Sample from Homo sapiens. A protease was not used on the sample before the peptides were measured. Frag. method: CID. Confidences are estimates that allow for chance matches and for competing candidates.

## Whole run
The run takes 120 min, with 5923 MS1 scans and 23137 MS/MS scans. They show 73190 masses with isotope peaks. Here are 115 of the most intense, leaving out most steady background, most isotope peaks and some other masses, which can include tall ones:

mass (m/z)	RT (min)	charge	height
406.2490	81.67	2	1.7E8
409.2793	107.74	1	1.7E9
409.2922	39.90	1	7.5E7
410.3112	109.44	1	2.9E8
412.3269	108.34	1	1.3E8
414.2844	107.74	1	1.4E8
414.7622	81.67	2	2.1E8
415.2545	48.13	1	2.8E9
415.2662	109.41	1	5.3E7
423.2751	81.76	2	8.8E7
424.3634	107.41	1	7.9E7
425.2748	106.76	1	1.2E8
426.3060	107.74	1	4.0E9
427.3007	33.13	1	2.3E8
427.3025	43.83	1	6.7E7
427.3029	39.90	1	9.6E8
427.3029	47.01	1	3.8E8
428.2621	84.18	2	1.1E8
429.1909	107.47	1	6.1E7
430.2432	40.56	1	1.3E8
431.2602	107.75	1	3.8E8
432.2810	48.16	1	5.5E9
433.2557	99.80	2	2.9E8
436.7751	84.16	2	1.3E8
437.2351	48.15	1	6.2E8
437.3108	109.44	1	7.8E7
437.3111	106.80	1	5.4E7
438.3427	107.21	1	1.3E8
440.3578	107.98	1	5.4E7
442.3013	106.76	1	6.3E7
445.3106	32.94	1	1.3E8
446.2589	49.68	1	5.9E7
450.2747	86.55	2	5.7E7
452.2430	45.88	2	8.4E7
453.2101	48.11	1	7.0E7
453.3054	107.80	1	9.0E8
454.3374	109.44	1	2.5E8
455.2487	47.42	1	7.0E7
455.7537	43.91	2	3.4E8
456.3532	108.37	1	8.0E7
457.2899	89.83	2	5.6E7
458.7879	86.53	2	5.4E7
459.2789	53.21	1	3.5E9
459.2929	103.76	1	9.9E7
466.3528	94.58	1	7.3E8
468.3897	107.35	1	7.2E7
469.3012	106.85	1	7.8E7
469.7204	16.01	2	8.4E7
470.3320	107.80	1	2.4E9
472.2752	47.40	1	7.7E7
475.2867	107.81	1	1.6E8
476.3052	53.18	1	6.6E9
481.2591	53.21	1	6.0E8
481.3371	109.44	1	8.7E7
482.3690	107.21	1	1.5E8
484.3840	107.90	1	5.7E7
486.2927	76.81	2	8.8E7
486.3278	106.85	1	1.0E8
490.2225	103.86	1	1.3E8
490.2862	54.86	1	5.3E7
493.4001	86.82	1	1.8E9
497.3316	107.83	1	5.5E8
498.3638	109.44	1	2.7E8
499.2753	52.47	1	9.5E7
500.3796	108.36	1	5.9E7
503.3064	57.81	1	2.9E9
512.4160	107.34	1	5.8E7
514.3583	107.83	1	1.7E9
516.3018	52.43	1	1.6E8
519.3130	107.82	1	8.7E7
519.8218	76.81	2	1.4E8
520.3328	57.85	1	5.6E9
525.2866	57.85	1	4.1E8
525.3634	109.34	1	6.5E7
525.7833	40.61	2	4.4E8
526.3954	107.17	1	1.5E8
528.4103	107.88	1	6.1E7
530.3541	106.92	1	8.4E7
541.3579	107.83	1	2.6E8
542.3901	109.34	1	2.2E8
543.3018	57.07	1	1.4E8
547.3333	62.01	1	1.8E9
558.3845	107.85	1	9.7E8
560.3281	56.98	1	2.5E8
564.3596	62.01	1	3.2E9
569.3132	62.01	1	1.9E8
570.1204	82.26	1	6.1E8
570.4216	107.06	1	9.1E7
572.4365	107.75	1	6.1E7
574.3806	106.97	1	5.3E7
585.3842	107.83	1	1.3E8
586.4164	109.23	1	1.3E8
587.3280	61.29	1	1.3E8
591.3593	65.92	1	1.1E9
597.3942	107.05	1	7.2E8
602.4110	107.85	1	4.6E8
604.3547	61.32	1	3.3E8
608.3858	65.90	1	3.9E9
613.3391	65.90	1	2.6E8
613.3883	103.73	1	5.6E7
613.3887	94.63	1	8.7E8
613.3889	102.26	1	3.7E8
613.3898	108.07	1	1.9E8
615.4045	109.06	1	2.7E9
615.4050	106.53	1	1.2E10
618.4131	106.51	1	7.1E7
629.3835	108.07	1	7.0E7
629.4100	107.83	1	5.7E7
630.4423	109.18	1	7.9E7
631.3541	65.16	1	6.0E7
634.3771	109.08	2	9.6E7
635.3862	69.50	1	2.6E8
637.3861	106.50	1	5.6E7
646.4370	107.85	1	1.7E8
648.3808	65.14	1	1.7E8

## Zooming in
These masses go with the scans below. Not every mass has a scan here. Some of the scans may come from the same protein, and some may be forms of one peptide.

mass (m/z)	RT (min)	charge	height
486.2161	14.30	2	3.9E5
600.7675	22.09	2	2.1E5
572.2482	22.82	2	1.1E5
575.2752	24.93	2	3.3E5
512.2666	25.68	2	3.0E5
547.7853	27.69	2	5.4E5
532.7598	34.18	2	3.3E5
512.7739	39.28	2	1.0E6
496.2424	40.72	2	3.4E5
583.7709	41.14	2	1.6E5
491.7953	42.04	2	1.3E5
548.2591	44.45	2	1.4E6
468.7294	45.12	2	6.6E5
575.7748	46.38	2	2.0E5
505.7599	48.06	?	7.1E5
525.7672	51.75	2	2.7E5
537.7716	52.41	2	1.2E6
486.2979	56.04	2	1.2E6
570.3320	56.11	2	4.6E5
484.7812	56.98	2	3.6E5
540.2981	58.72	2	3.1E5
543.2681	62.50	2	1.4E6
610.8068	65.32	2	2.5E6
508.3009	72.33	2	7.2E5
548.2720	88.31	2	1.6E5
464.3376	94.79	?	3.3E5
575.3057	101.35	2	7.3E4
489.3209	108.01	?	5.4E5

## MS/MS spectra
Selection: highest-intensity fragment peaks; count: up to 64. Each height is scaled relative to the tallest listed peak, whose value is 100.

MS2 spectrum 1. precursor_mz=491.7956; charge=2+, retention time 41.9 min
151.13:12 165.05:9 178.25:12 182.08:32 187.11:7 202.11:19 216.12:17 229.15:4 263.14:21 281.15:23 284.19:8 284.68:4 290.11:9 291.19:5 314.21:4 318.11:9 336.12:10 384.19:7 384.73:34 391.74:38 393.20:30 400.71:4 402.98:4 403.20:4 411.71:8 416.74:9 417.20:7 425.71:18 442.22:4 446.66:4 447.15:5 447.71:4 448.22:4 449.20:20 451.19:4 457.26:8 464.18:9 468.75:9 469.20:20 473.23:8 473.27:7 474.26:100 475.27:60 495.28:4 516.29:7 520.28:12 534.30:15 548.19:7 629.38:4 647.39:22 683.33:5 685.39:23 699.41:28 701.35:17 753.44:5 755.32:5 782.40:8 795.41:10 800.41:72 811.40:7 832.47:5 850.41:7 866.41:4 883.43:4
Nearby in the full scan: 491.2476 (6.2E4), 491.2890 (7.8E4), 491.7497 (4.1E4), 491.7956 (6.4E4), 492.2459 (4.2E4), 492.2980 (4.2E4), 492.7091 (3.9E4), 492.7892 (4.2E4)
Ions assigned: 182.08 -> y1, 685.39 -> y5, 314.21 -> b6-H2O²⁺
Match: LLAHLPRY
Match probability: 35%
Protein: Phosphatidylinositol 4-phosphate 5-kinase-like protein 1 (PIP5KL1, Q5T9C9), if the peptide is right

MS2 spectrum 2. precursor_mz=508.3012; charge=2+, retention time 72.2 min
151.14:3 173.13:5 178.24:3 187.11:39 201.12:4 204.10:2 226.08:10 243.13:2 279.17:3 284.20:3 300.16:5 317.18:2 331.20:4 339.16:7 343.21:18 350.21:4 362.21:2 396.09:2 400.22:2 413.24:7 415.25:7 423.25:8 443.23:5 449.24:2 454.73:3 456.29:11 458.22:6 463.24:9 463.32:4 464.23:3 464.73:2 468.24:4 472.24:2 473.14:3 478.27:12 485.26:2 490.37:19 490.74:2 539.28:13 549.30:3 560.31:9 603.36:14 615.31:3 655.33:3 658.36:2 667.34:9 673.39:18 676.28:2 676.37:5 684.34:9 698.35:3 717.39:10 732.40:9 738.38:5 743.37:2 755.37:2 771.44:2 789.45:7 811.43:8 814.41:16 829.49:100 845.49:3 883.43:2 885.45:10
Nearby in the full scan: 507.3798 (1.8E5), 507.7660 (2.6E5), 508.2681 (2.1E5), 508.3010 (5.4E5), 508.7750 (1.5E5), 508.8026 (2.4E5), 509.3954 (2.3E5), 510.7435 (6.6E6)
Ions assigned: 187.11 -> y2, 343.21 -> y3, 456.29 -> y4, 603.36 -> y5, 732.40 -> y6, 845.49 -> y7, 423.25 -> y7²⁺, 284.20 -> b3, 413.24 -> b4, 560.31 -> b5, 673.39 -> b6, 829.49 -> b7, 415.25 -> b7²⁺, 243.13 -> int LE
Match: GLLEFLRPA
Match probability: 99%
Protein: SNARE-associated protein Snapin (SNAPIN, O95295)

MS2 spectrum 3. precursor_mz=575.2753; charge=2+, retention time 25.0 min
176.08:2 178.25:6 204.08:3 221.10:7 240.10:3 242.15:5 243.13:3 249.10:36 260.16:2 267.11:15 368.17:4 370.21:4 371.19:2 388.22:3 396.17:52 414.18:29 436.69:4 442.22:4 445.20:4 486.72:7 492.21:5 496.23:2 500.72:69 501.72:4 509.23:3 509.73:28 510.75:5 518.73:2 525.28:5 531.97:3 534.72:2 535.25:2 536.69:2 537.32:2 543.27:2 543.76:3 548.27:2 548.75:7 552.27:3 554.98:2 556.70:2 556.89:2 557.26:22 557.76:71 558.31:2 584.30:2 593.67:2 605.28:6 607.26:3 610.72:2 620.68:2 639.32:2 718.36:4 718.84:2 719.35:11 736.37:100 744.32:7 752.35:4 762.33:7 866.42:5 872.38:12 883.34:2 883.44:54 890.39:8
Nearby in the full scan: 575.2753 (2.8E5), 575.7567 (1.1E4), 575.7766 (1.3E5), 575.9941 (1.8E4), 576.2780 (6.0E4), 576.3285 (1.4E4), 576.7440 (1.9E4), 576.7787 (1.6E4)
Ions assigned: 260.16 -> y2, 388.22 -> y3, 525.28 -> y4, 639.32 -> y5, 736.37 -> y6, 883.44 -> y7, 442.22 -> y7²⁺, 510.75 -> y8²⁺, 267.11 -> b2, 414.18 -> b3, 762.33 -> b6, 890.39 -> b7, 509.73 -> b8²⁺, 242.15 -> y2-H2O, 243.13 -> y2-NH3, 370.21 -> y3-H2O, 371.19 -> y3-NH3, 719.35 -> y6-NH3, 866.42 -> y7-NH3, 249.10 -> b2-H2O, 396.17 -> b3-H2O, 607.26 -> b5-H2O, 744.32 -> b6-H2O, 872.38 -> b7-H2O, 436.69 -> b7-H2O²⁺, 500.72 -> b8-H2O²⁺, 496.23 -> int HFPN, 605.28 -> int PNHQQ
Match: EHFPNHQQL
Match probability: 99%
Protein: Protein zyg-11 homolog B (ZYG11B, Q9C0D3)

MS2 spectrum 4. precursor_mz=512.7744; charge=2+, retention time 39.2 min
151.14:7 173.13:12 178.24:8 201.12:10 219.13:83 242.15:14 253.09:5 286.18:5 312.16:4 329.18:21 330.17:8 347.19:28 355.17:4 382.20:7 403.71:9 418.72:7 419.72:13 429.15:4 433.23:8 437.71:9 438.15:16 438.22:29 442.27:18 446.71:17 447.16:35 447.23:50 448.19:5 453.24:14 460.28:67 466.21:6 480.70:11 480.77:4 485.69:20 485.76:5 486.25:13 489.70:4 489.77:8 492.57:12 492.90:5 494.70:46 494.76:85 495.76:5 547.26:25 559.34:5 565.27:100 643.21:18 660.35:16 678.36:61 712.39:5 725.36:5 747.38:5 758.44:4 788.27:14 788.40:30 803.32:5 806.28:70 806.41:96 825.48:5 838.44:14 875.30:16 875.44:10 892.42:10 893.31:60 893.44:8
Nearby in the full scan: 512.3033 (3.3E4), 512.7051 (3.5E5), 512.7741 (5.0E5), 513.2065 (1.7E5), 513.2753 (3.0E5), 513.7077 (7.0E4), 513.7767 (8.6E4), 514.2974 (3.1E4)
Ions assigned: 219.13 -> y2, 347.19 -> y3, 460.28 -> y4, 559.34 -> y5, 758.44 -> y7, 466.21 -> b4, 565.27 -> b5, 678.36 -> b6, 806.41 -> b7, 403.71 -> b7²⁺, 447.23 -> b8²⁺, 201.12 -> y2-H2O, 329.18 -> y3-H2O, 330.17 -> y3-NH3, 442.27 -> y4-H2O, 448.19 -> b4-H2O, 547.26 -> b5-H2O, 660.35 -> b6-H2O, 788.40 -> b7-H2O, 875.44 -> b8-H2O, 438.22 -> b8-H2O²⁺, 242.15 -> int LQ
Match: EHQAVLQSL
Match probability: 99%
Protein: Kinesin light chain 4 (KLC4, Q9NSK0)
Looks chimeric with: DHMDGSYSL, charge 2, m/z 512.71; its peaks: 253.09 -> b2, 382.20 -> y3, 643.21 -> b6, 806.28 -> b7, 893.31 -> b8

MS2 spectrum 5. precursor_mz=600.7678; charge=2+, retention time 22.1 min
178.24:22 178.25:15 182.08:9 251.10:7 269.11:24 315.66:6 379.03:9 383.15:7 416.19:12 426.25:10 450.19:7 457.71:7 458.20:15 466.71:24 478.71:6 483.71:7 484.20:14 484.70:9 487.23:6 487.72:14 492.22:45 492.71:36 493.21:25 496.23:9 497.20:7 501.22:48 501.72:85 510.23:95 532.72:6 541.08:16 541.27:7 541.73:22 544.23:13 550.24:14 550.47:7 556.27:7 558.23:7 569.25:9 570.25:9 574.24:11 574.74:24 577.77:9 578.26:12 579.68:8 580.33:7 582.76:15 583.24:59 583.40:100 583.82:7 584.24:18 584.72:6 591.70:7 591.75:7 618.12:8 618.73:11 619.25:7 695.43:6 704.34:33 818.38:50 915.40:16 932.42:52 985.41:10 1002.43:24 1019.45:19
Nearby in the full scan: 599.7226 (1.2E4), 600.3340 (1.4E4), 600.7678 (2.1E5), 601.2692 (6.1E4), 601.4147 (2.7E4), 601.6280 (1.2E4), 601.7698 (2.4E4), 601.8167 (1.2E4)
Ions assigned: 182.08 -> y1, 269.11 -> y2, 383.15 -> y3, 497.20 -> y4, 1002.43 -> y8, 501.72 -> y8²⁺, 550.24 -> y9²⁺, 426.25 -> b4, 541.27 -> b5, 704.34 -> b6, 818.38 -> b7, 932.42 -> b8, 466.71 -> b8²⁺, 1019.45 -> b9, 510.23 -> b9²⁺, 251.10 -> y2-H2O, 985.41 -> y8-NH3, 492.71 -> y8-H2O²⁺, 493.21 -> y8-NH3²⁺, 541.73 -> y9-NH3²⁺, 915.40 -> b8-NH3, 457.71 -> b8-H2O²⁺, 458.20 -> b8-NH3²⁺, 501.22 -> b9-H2O²⁺
Match: TPARDYNNSY
Match probability: 99%
Protein: Ubiquitin carboxyl-terminal hydrolase 11 (USP11, P51784)

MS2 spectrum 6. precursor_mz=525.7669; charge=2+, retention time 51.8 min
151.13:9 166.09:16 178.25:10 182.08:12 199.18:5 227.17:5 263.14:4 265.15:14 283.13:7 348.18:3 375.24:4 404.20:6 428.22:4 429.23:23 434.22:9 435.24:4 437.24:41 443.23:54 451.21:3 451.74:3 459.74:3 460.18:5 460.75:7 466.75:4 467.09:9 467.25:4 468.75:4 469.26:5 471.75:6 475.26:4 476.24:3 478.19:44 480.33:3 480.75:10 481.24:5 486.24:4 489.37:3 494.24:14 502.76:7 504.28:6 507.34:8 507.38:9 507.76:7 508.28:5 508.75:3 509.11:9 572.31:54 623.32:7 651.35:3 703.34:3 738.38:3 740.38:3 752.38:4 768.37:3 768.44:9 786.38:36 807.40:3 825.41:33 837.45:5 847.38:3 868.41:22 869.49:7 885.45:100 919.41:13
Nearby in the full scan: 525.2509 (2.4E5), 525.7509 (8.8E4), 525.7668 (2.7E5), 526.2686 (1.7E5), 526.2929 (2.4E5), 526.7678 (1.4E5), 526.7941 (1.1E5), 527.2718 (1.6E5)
Ions assigned: 166.09 -> y1, 265.15 -> y2, 428.22 -> y3, 623.32 -> b6, 786.38 -> b7, 885.45 -> b8, 443.23 -> b8²⁺, 768.37 -> b7-H2O, 434.22 -> b8-H2O²⁺
Match: PLSHSTYVF
Match probability: 90%
Protein: Ectonucleoside triphosphate diphosphohydrolase 1 (ENTPD1, P49961)
Looks chimeric with: ILSSFESRL, charge 2, m/z 526.29; its peaks: 227.17 -> b2, 375.24 -> y3, 504.28 -> y4, 651.35 -> y5, 738.38 -> y6, 825.41 -> y7

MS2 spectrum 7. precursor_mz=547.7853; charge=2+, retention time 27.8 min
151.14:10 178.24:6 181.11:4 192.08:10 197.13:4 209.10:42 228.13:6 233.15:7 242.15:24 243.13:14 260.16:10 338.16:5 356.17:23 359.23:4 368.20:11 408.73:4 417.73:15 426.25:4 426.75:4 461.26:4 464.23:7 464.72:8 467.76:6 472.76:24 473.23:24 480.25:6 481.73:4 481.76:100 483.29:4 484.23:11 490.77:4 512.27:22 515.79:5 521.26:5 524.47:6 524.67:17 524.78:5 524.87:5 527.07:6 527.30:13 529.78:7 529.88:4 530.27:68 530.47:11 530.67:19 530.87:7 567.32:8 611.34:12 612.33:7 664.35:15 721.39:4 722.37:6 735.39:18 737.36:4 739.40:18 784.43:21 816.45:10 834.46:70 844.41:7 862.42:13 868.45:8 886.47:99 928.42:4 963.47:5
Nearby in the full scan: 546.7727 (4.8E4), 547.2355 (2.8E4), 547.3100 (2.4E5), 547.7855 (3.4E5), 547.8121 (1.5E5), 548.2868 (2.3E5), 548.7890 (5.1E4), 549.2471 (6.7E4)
Ions assigned: 233.15 -> y2, 611.34 -> y5, 739.40 -> y6, 886.47 -> y7, 512.27 -> y8²⁺, 209.10 -> b2, 356.17 -> b3, 484.23 -> b4, 612.33 -> b5, 862.42 -> b7, 963.47 -> b8, 721.39 -> y6-H2O, 722.37 -> y6-NH3, 868.45 -> y7-H2O, 338.16 -> b3-H2O, 844.41 -> b7-H2O, 473.23 -> b8-H2O²⁺, 181.11 -> a2, 480.25 -> int KSYT
Match: AHFQKSYTL
Match probability: 99%
Protein: Intraflagellar transport protein 27 homolog (IFT27, Q9BW83)
Looks chimeric with: ERIQHAVQL, charge 2, m/z 547.31; its peaks: 260.16 -> y2, 359.23 -> y3, 527.30 -> b4, 567.32 -> y5, 664.35 -> b5, 735.39 -> b6, 834.46 -> b7

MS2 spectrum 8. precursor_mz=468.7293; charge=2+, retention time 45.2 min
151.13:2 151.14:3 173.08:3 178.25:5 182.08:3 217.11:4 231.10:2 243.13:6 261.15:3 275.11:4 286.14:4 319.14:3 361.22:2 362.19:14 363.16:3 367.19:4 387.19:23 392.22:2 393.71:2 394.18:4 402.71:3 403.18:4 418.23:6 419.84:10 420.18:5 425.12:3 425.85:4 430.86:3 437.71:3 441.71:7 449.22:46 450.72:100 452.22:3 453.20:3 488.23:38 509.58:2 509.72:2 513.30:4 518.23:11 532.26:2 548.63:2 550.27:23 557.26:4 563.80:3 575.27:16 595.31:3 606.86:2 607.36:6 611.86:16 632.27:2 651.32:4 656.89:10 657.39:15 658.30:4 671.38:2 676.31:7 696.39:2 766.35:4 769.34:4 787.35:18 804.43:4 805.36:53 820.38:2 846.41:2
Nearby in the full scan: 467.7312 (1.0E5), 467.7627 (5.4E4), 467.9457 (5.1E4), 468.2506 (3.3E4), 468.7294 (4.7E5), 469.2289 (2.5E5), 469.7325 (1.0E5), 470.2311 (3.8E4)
Ions assigned: 261.15 -> y2, 362.19 -> y3, 449.22 -> y4, 550.27 -> y5, 651.32 -> y6, 766.35 -> y7, 286.14 -> b3, 387.19 -> b4, 488.23 -> b5, 575.27 -> b6, 676.31 -> b7, 805.36 -> b8, 243.13 -> y2-H2O, 532.26 -> y5-H2O, 557.26 -> b6-H2O, 658.30 -> b7-H2O, 787.35 -> b8-H2O, 231.10 -> int TE
Match: GLDTTSTEL
Match probability: 99%
Protein: Eukaryotic translation initiation factor 6 (EIF6, P56537)

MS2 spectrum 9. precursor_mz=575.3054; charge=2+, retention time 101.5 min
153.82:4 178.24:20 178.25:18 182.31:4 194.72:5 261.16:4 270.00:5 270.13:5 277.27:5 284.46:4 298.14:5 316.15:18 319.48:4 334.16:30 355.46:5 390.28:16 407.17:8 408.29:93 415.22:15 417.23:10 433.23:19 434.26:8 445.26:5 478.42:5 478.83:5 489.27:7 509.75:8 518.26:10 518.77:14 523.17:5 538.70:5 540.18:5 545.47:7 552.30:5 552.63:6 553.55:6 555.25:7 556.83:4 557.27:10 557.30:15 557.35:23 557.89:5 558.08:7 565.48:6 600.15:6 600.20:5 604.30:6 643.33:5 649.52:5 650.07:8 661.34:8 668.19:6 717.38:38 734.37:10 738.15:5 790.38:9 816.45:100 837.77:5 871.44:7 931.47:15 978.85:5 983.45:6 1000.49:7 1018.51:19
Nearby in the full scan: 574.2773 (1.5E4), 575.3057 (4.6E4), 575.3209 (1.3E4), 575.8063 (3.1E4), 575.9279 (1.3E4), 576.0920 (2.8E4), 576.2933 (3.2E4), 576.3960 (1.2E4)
Ions assigned: 334.16 -> y3, 433.23 -> y4, 661.34 -> y6, 790.38 -> y7, 261.16 -> b2, 489.27 -> b4, 604.30 -> b5, 717.38 -> b6, 816.45 -> b7, 931.47 -> b8, 1018.51 -> b9, 316.15 -> y3-H2O, 415.22 -> y4-H2O, 643.33 -> y6-H2O, 871.44 -> y8-H2O, 1000.49 -> b9-H2O
Match: FLVEDLVDSL
Match probability: 99%
Protein: Reticulon-2 (RTN2, O75298) (or a close relative)

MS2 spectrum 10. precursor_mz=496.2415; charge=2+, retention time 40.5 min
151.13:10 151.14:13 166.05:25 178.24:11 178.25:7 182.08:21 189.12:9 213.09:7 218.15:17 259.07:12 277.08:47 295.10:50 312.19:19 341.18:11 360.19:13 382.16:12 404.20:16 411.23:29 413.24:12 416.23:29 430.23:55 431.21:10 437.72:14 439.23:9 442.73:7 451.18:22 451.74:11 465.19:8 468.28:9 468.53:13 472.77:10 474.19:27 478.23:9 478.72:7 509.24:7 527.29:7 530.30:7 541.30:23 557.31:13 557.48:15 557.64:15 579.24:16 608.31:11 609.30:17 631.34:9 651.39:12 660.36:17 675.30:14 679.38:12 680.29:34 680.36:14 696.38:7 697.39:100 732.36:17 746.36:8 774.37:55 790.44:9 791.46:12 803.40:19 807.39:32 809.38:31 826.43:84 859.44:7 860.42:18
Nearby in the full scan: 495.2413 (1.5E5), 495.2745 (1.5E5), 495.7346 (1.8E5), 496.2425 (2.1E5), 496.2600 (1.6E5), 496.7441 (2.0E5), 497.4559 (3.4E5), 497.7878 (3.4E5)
Ions assigned: 166.05 -> y1, 295.10 -> y2, 451.18 -> y4, 579.24 -> y5, 680.29 -> y6, 312.19 -> b3, 413.24 -> b4, 541.30 -> b5, 697.39 -> b7, 826.43 -> b8, 277.08 -> y2-H2O, 679.38 -> b7-H2O, 680.36 -> b7-NH3
Match: TPITQGVEM[+15.9949]
Match probability: 99%
Protein: Immunoglobulin lambda-like polypeptide 1 (IGLL1, P15814)

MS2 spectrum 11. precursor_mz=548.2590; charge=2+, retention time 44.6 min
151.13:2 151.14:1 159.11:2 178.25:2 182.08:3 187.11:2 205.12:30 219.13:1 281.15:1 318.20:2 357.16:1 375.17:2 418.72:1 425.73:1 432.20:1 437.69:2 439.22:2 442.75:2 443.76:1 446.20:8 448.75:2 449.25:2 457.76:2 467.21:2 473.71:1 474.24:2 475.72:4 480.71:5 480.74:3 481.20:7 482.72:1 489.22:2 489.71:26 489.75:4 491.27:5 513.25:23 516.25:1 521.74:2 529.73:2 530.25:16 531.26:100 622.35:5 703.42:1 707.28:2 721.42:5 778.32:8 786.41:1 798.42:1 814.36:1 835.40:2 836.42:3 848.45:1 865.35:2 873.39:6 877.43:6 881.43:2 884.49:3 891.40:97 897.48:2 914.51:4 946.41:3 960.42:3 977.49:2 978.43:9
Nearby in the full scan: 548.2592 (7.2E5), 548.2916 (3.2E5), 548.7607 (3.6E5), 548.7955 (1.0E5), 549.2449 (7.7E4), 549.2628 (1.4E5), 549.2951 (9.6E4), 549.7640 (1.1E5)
Ions assigned: 205.12 -> y2, 318.20 -> y3, 707.28 -> b5, 778.32 -> b6, 891.40 -> b7, 446.20 -> b7²⁺, 978.43 -> b8, 187.11 -> y2-H2O, 873.39 -> b7-H2O, 437.69 -> b7-NH3²⁺, 960.42 -> b8-H2O, 481.20 -> b8-NH3²⁺
Match: EHYYNAISV
Match probability: 99%
Protein: RNA polymerase-associated protein CTR9 homolog (CTR9, Q6PD62)
Looks chimeric with: NPYVKVNVY, charge 2, m/z 548.29; its peaks: 182.08 -> y1, 281.15 -> y2, 375.17 -> b3, 622.35 -> y5, 721.42 -> y6, 884.49 -> y7, 914.51 -> b8

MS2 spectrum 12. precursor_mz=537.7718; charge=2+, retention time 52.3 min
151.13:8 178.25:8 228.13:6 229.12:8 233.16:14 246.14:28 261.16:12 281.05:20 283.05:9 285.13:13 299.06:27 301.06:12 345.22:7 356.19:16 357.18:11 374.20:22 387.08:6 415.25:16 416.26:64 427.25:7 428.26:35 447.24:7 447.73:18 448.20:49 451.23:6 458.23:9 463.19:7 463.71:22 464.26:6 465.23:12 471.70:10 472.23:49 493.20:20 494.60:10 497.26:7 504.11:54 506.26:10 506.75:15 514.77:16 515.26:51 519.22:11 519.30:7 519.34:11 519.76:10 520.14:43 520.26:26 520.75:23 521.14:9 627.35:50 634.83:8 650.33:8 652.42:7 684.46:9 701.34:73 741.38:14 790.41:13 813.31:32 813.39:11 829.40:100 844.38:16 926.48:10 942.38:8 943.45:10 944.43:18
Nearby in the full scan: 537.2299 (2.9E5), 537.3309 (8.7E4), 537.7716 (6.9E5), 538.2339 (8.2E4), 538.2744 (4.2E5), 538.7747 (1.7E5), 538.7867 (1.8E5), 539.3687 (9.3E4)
Ions assigned: 246.14 -> y2, 374.20 -> y3, 627.35 -> y6, 790.41 -> y7, 285.13 -> b2, 448.20 -> b3, 701.34 -> b6, 829.40 -> b7, 943.45 -> b8, 472.23 -> b8²⁺, 228.13 -> y2-H2O, 229.12 -> y2-NH3, 356.19 -> y3-H2O, 357.18 -> y3-NH3, 463.71 -> b8-NH3²⁺
Match: FHYPGVQNL
Match probability: 99%
Protein: WD repeat-containing protein 47 (WDR47, O94967)

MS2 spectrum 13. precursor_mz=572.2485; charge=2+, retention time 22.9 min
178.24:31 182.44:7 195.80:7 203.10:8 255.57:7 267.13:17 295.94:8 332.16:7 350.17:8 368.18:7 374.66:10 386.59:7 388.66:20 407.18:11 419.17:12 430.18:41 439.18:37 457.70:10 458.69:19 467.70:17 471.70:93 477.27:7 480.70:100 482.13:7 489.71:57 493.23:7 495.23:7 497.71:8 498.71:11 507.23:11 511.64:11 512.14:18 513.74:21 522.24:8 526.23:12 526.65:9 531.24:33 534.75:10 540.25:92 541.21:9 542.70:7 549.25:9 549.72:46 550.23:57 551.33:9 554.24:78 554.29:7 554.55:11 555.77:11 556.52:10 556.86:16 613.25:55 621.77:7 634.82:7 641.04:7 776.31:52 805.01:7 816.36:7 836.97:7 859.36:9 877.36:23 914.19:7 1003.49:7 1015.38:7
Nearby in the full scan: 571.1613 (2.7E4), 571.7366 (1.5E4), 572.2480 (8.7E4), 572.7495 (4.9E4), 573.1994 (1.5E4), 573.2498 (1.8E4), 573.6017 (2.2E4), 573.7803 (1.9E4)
Ions assigned: 267.13 -> y2, 368.18 -> y3, 531.24 -> y4, 419.17 -> b3, 613.25 -> b5, 776.31 -> b6, 388.66 -> b6²⁺, 877.36 -> b7, 439.18 -> b7²⁺, 489.71 -> b8²⁺, 350.17 -> y3-H2O, 859.36 -> b7-H2O, 430.18 -> b7-H2O²⁺, 480.70 -> b8-H2O²⁺, 540.25 -> precursor-CH4SO²⁺
Match: M[+15.9949]RDGHYTTF
Match probability: 99%
Protein: Ubiquitin carboxyl-terminal hydrolase 11 (USP11, P51784)

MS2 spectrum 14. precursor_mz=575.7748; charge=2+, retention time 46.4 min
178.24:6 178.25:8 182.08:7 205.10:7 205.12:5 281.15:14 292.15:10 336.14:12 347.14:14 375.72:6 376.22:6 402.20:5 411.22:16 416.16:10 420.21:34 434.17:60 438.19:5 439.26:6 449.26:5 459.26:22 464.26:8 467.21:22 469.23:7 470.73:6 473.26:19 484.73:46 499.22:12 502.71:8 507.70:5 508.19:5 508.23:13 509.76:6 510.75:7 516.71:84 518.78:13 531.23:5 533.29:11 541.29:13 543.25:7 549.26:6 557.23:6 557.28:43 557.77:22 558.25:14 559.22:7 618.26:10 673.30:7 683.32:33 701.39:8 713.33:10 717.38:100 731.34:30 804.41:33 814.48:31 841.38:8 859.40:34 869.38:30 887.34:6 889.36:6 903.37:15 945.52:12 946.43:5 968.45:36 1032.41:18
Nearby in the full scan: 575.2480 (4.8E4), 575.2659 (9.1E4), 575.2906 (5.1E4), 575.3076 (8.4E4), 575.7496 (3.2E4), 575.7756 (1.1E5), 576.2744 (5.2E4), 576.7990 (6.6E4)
Ions assigned: 205.12 -> y2, 292.15 -> y3, 420.21 -> y4, 533.29 -> y5, 717.38 -> y7, 804.41 -> y8, 347.14 -> b3, 434.17 -> b4, 531.23 -> b5, 618.26 -> b6, 731.34 -> b7, 859.40 -> b8, 946.43 -> b9, 402.20 -> y4-H2O, 416.16 -> b4-H2O, 713.33 -> b7-H2O, 841.38 -> b8-H2O
Match: SMQSPSLQSSV
Match probability: 99%
Protein: Stromal interaction molecule 1 (STIM1, Q13586)

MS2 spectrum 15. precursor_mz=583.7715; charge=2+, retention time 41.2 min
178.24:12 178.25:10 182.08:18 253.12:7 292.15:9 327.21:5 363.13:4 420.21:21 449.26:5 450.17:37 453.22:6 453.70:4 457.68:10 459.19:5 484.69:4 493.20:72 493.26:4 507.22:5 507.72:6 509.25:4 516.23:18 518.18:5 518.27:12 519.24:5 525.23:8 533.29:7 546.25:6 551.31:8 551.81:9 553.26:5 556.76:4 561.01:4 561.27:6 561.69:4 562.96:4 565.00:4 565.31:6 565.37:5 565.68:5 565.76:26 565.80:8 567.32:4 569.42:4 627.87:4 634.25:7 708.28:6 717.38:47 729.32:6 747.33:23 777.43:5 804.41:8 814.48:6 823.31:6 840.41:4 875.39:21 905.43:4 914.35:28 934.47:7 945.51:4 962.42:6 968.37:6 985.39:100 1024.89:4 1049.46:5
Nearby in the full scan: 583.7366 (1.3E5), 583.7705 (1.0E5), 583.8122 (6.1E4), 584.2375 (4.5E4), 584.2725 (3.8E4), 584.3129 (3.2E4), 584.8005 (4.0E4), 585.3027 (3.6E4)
Compared with scan 14, the neutral mass is about 15.99 Da heavier. The peaks in common include that scan's y3, y4, y5, y7 and y8. Shifted by that mass: that scan's b3 to 363.13, b4 to 450.17, b6 to 634.25, b7 to 747.33, b8 to 875.39.
Ions assigned: 292.15 -> y3, 420.21 -> y4, 533.29 -> y5, 717.38 -> y7, 804.41 -> y8, 363.13 -> b3, 450.17 -> b4, 634.25 -> b6, 747.33 -> b7, 875.39 -> b8, 962.42 -> b9, 1049.46 -> b10, 729.32 -> b7-H2O
Match: SM[+15.9949]QSPSLQSSV
Match probability: 99%
Protein: Stromal interaction molecule 1 (STIM1, Q13586)
Looks chimeric with: M[+15.9949]PVDPDNEAY, charge 2, m/z 583.74; its peaks: 182.08 -> y1, 253.12 -> y2, 459.19 -> b4, 708.28 -> y6, 823.31 -> y7, 914.35 -> b8, 985.39 -> b9

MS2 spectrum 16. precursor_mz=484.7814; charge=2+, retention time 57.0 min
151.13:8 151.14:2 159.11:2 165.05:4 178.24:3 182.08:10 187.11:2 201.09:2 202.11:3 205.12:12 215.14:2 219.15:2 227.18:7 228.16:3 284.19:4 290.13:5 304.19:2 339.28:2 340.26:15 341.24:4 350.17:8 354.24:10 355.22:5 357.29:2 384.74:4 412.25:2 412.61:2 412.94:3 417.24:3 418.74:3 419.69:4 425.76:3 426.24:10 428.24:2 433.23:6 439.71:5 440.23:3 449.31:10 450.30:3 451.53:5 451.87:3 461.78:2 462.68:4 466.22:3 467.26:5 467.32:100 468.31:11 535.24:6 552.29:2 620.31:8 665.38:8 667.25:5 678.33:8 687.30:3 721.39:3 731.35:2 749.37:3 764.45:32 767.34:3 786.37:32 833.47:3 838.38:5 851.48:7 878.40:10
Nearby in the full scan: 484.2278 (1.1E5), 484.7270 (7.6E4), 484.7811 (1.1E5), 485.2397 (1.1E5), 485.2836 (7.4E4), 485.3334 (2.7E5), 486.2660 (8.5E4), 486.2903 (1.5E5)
Ions assigned: 205.12 -> y2, 304.19 -> y3, 552.29 -> b5, 665.38 -> b6, 764.45 -> b7, 851.48 -> b8, 426.24 -> b8²⁺, 187.11 -> y2-H2O, 833.47 -> b8-H2O, 417.24 -> b8-H2O²⁺
Match: FGHPLLVSV
Match probability: 99%
Protein: Ubiquitin carboxyl-terminal hydrolase 11 (USP11, P51784)

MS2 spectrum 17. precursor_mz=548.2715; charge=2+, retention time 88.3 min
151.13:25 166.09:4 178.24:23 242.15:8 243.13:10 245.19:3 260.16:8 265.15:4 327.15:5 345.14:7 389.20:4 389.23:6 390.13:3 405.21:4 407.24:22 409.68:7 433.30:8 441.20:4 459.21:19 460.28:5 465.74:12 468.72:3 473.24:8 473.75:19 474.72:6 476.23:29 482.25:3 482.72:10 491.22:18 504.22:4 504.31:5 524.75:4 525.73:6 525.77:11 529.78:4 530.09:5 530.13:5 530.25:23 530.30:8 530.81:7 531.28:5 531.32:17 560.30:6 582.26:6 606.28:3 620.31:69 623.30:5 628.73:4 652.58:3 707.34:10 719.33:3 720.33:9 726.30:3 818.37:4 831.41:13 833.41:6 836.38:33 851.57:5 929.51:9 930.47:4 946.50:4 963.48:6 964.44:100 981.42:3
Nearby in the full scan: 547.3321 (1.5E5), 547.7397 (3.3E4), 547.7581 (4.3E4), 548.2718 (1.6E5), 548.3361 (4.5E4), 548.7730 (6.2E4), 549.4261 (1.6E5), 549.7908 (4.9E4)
Ions assigned: 260.16 -> y2, 389.20 -> y3, 476.23 -> y4, 623.30 -> y5, 473.24 -> b4, 620.31 -> b5, 707.34 -> b6, 836.38 -> b7, 964.44 -> b8, 242.15 -> y2-H2O, 243.13 -> y2-NH3, 459.21 -> y4-NH3, 606.28 -> y5-NH3, 818.37 -> b7-H2O, 345.14 -> int SEQ
Match: FPDLFSEQL
Match probability: 99%
Protein: Sterol regulatory element-binding protein 2 (SREBF2, Q12772)

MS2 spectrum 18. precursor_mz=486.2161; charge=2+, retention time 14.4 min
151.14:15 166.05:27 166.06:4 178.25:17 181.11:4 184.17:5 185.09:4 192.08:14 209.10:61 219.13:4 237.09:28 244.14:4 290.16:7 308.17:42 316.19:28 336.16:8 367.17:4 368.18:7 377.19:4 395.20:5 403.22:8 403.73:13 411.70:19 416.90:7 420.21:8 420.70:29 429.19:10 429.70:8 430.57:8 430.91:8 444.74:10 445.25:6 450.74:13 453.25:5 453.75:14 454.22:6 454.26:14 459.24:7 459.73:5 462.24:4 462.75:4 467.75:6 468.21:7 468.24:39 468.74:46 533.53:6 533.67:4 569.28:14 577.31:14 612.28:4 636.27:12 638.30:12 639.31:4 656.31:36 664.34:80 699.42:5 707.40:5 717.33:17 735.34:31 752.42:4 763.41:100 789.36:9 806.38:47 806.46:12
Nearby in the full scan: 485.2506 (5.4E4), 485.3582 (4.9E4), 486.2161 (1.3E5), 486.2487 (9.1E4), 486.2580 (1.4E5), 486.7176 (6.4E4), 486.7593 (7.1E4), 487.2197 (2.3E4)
Ions assigned: 166.05 -> y1, 237.09 -> y2, 336.16 -> y3, 429.19 -> y8²⁺, 636.27 -> b6, 735.34 -> b7, 806.38 -> b8, 717.33 -> b7-H2O, 789.36 -> b8-NH3, 454.22 -> precursor-CH4SO²⁺
Match: NPEHASVAM[+15.9949]
Match probability: 99%
Protein: RNA-binding protein 3 (RBM3, P98179)
Looks chimeric with: AHVSGRVVM[+15.9949], charge 2, m/z 486.26; its peaks: 209.10 -> b2, 308.17 -> b3, 395.20 -> b4, 577.31 -> y5, 664.34 -> y6, 707.40 -> b7, 763.41 -> y7, 806.46 -> b8

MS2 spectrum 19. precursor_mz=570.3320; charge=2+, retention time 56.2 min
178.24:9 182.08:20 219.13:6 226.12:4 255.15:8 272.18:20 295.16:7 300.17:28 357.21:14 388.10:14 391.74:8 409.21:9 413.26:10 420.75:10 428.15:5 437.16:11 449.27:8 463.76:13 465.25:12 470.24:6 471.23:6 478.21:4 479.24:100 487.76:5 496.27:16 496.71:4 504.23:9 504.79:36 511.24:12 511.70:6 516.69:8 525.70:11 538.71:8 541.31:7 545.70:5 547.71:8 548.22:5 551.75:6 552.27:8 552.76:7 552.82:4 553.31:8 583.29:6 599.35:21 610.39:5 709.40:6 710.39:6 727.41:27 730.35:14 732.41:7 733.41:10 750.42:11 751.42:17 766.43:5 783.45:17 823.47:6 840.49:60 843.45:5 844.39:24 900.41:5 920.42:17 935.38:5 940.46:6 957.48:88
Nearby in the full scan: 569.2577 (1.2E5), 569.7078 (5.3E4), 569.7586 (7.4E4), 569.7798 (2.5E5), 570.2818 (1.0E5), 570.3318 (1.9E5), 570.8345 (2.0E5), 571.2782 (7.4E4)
Ions assigned: 357.21 -> y3, 599.35 -> y5, 727.41 -> y6, 840.49 -> y7, 420.75 -> y7²⁺, 300.17 -> b2, 413.26 -> b3, 541.31 -> b4, 783.45 -> b6, 504.79 -> b8²⁺, 710.39 -> y6-NH3, 823.47 -> y7-NH3, 766.43 -> b6-NH3, 496.27 -> b8-NH3²⁺, 272.18 -> a2
Match: WLLQKNPQL
Match probability: 99%
Protein: DNA polymerase epsilon catalytic subunit A (POLE, Q07864)

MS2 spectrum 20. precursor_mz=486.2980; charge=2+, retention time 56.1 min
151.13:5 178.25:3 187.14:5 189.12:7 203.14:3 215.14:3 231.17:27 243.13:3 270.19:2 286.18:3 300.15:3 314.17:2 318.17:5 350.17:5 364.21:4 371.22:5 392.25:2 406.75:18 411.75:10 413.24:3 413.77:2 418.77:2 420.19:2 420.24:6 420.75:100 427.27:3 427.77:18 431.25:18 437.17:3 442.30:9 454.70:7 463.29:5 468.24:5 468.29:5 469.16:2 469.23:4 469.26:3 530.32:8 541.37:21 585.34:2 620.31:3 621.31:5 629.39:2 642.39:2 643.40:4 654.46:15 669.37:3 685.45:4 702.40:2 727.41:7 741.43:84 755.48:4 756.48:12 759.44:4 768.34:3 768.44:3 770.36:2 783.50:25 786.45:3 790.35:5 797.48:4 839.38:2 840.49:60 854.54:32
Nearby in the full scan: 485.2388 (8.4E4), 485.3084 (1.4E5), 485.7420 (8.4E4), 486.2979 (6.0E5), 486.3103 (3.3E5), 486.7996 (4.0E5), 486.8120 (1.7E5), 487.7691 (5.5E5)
Ions assigned: 231.17 -> y2, 702.40 -> y7, 270.19 -> b2, 585.34 -> b5, 741.43 -> b7, 371.22 -> b7²⁺, 840.49 -> b8, 420.75 -> b8²⁺, 411.75 -> b8-H2O²⁺
Match: LRISDGVVL
Match probability: 70%
Other possibilities: LRTAVAEVL (confidence 20%)
More than one peptide fits the precursor and some of the fragments.
Protein: 116 kDa U5 small nuclear ribonucleoprotein component (EFTUD2, Q15029), if the peptide is right

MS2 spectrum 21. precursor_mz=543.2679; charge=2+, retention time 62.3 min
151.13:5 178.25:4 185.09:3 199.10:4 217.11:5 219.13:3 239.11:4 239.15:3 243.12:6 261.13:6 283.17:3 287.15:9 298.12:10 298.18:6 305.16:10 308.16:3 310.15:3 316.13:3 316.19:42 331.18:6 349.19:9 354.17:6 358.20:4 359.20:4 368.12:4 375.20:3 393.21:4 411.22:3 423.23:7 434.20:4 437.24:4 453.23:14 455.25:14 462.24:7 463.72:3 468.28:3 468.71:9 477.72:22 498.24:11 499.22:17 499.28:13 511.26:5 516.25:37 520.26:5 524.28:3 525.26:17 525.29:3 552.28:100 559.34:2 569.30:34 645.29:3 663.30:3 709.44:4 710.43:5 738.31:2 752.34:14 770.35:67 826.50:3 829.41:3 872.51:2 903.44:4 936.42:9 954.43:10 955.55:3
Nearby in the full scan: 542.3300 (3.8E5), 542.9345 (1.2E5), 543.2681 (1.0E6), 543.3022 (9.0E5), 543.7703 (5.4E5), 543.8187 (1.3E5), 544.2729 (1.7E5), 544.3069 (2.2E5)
Ions assigned: -
Match: no confident match

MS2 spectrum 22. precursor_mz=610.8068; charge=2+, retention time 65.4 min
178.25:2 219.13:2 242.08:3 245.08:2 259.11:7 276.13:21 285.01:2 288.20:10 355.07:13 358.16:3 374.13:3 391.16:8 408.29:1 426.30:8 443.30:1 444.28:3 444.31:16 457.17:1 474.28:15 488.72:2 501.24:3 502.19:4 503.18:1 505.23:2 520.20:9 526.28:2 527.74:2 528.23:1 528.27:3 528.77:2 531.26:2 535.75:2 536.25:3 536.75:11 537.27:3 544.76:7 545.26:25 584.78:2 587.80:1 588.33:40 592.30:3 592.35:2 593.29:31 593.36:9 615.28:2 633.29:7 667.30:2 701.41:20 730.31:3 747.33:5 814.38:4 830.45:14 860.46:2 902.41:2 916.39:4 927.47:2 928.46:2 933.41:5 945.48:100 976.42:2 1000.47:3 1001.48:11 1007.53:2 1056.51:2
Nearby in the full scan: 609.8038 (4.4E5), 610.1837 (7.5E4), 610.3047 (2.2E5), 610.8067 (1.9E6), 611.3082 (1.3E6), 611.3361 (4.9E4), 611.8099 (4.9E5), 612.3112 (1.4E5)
Ions assigned: 288.20 -> y2, 474.28 -> y3, 588.33 -> y4, 701.41 -> y5, 830.45 -> y6, 945.48 -> y7, 537.27 -> y8²⁺, 276.13 -> b2, 391.16 -> b3, 520.20 -> b4, 633.29 -> b5, 747.33 -> b6, 933.41 -> b7, 545.26 -> b8²⁺, 927.47 -> y7-H2O, 928.46 -> y7-NH3, 1056.51 -> y8-NH3, 259.11 -> b2-NH3, 374.13 -> b3-NH3, 502.19 -> b4-H2O, 503.18 -> b4-NH3, 615.28 -> b5-H2O, 730.31 -> b6-NH3, 916.39 -> b7-NH3, 536.25 -> b8-H2O²⁺, 536.75 -> b8-NH3²⁺, 245.08 -> int DE, 358.16 -> int DEI
Match: FQDEINWRL
Match probability: 99%
Protein: Ubiquitin carboxyl-terminal hydrolase 11 (USP11, P51784)

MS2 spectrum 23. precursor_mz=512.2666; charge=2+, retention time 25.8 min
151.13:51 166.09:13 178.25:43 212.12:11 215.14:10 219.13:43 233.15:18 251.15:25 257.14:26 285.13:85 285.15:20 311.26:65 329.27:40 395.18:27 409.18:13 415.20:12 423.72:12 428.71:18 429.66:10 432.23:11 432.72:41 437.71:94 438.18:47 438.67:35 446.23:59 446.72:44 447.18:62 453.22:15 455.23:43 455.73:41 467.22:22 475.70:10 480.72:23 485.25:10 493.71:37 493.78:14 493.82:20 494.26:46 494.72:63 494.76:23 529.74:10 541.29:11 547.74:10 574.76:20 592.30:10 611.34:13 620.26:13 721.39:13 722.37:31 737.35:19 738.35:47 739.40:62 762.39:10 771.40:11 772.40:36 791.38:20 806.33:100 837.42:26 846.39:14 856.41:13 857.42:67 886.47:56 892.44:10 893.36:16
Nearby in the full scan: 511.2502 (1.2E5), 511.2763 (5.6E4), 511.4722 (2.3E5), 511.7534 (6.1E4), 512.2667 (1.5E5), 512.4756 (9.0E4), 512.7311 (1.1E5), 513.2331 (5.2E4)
Against scan 7, this peptide measures about 71.04 Da lighter. Recurring here: that scan's y2, y5, y6 and y7. Shifted by that mass: that scan's b3 to 285.13 (b2 here), b5 to 541.29 (b4 here), b7 to 791.38 (b6 here).
Ions assigned: 233.15 -> y2, 611.34 -> y5, 739.40 -> y6, 886.47 -> y7, 285.13 -> b2, 541.29 -> b4, 791.38 -> b6, 215.14 -> y2-H2O, 721.39 -> y6-H2O, 722.37 -> y6-NH3, 395.18 -> b3-H2O, 437.71 -> b7-H2O²⁺, 257.14 -> a2
Match: HFQKSYTL
Match probability: 99%
Protein: Intraflagellar transport protein 27 homolog (IFT27, Q9BW83)

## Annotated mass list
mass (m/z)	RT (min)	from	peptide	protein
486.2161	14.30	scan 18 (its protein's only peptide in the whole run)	NPEHASVAM[+15.9949]	RBM3 (rests on one peptide)
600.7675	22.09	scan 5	TPARDYNNSY	USP11
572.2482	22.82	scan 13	M[+15.9949]RDGHYTTF	USP11
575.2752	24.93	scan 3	EHFPNHQQL	ZYG11B
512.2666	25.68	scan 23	HFQKSYTL	IFT27
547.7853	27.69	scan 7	AHFQKSYTL	IFT27
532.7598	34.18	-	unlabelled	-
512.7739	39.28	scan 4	EHQAVLQSL	KLC4
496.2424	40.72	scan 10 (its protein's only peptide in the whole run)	TPITQGVEM[+15.9949]	IGLL1 (rests on one peptide)
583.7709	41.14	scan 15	SM[+15.9949]QSPSLQSSV	STIM1
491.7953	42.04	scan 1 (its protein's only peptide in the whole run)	LLAHLPRY (only a guess)	PIP5KL1, if the peptide is right (rests on one peptide)
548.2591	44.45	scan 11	EHYYNAISV	CTR9
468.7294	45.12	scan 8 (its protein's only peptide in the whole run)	GLDTTSTEL	EIF6 (rests on one peptide)
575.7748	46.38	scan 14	SMQSPSLQSSV	STIM1
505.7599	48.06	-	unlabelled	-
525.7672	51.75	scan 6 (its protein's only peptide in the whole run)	PLSHSTYVF	ENTPD1 (rests on one peptide)
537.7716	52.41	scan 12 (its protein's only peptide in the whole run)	FHYPGVQNL	WDR47 (rests on one peptide)
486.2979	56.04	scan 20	LRISDGVVL (uncertain)	EFTUD2, if the peptide is right
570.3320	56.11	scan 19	WLLQKNPQL	POLE
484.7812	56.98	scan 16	FGHPLLVSV	USP11
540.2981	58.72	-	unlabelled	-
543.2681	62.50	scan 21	unlabelled	-
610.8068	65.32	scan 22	FQDEINWRL	USP11
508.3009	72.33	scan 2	GLLEFLRPA	SNAPIN
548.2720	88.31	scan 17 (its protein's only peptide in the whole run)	FPDLFSEQL	SREBF2 (rests on one peptide)
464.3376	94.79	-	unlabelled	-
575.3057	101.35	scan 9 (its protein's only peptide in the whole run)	FLVEDLVDSL	RTN2 (or a close relative) (rests on one peptide)
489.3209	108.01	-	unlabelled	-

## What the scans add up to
- Scans 5, 13, 16 and 22: 4 peptides of Ubiquitin carboxyl-terminal hydrolase 11 (USP11, P51784). These scans cover residues 137-145, 598-607, 613-621 and 884-892 of its 963 residues.
- Scans 7 and 23: 2 peptides of Intraflagellar transport protein 27 homolog (IFT27, Q9BW83). These scans cover residues 30-38 of its 186 residues.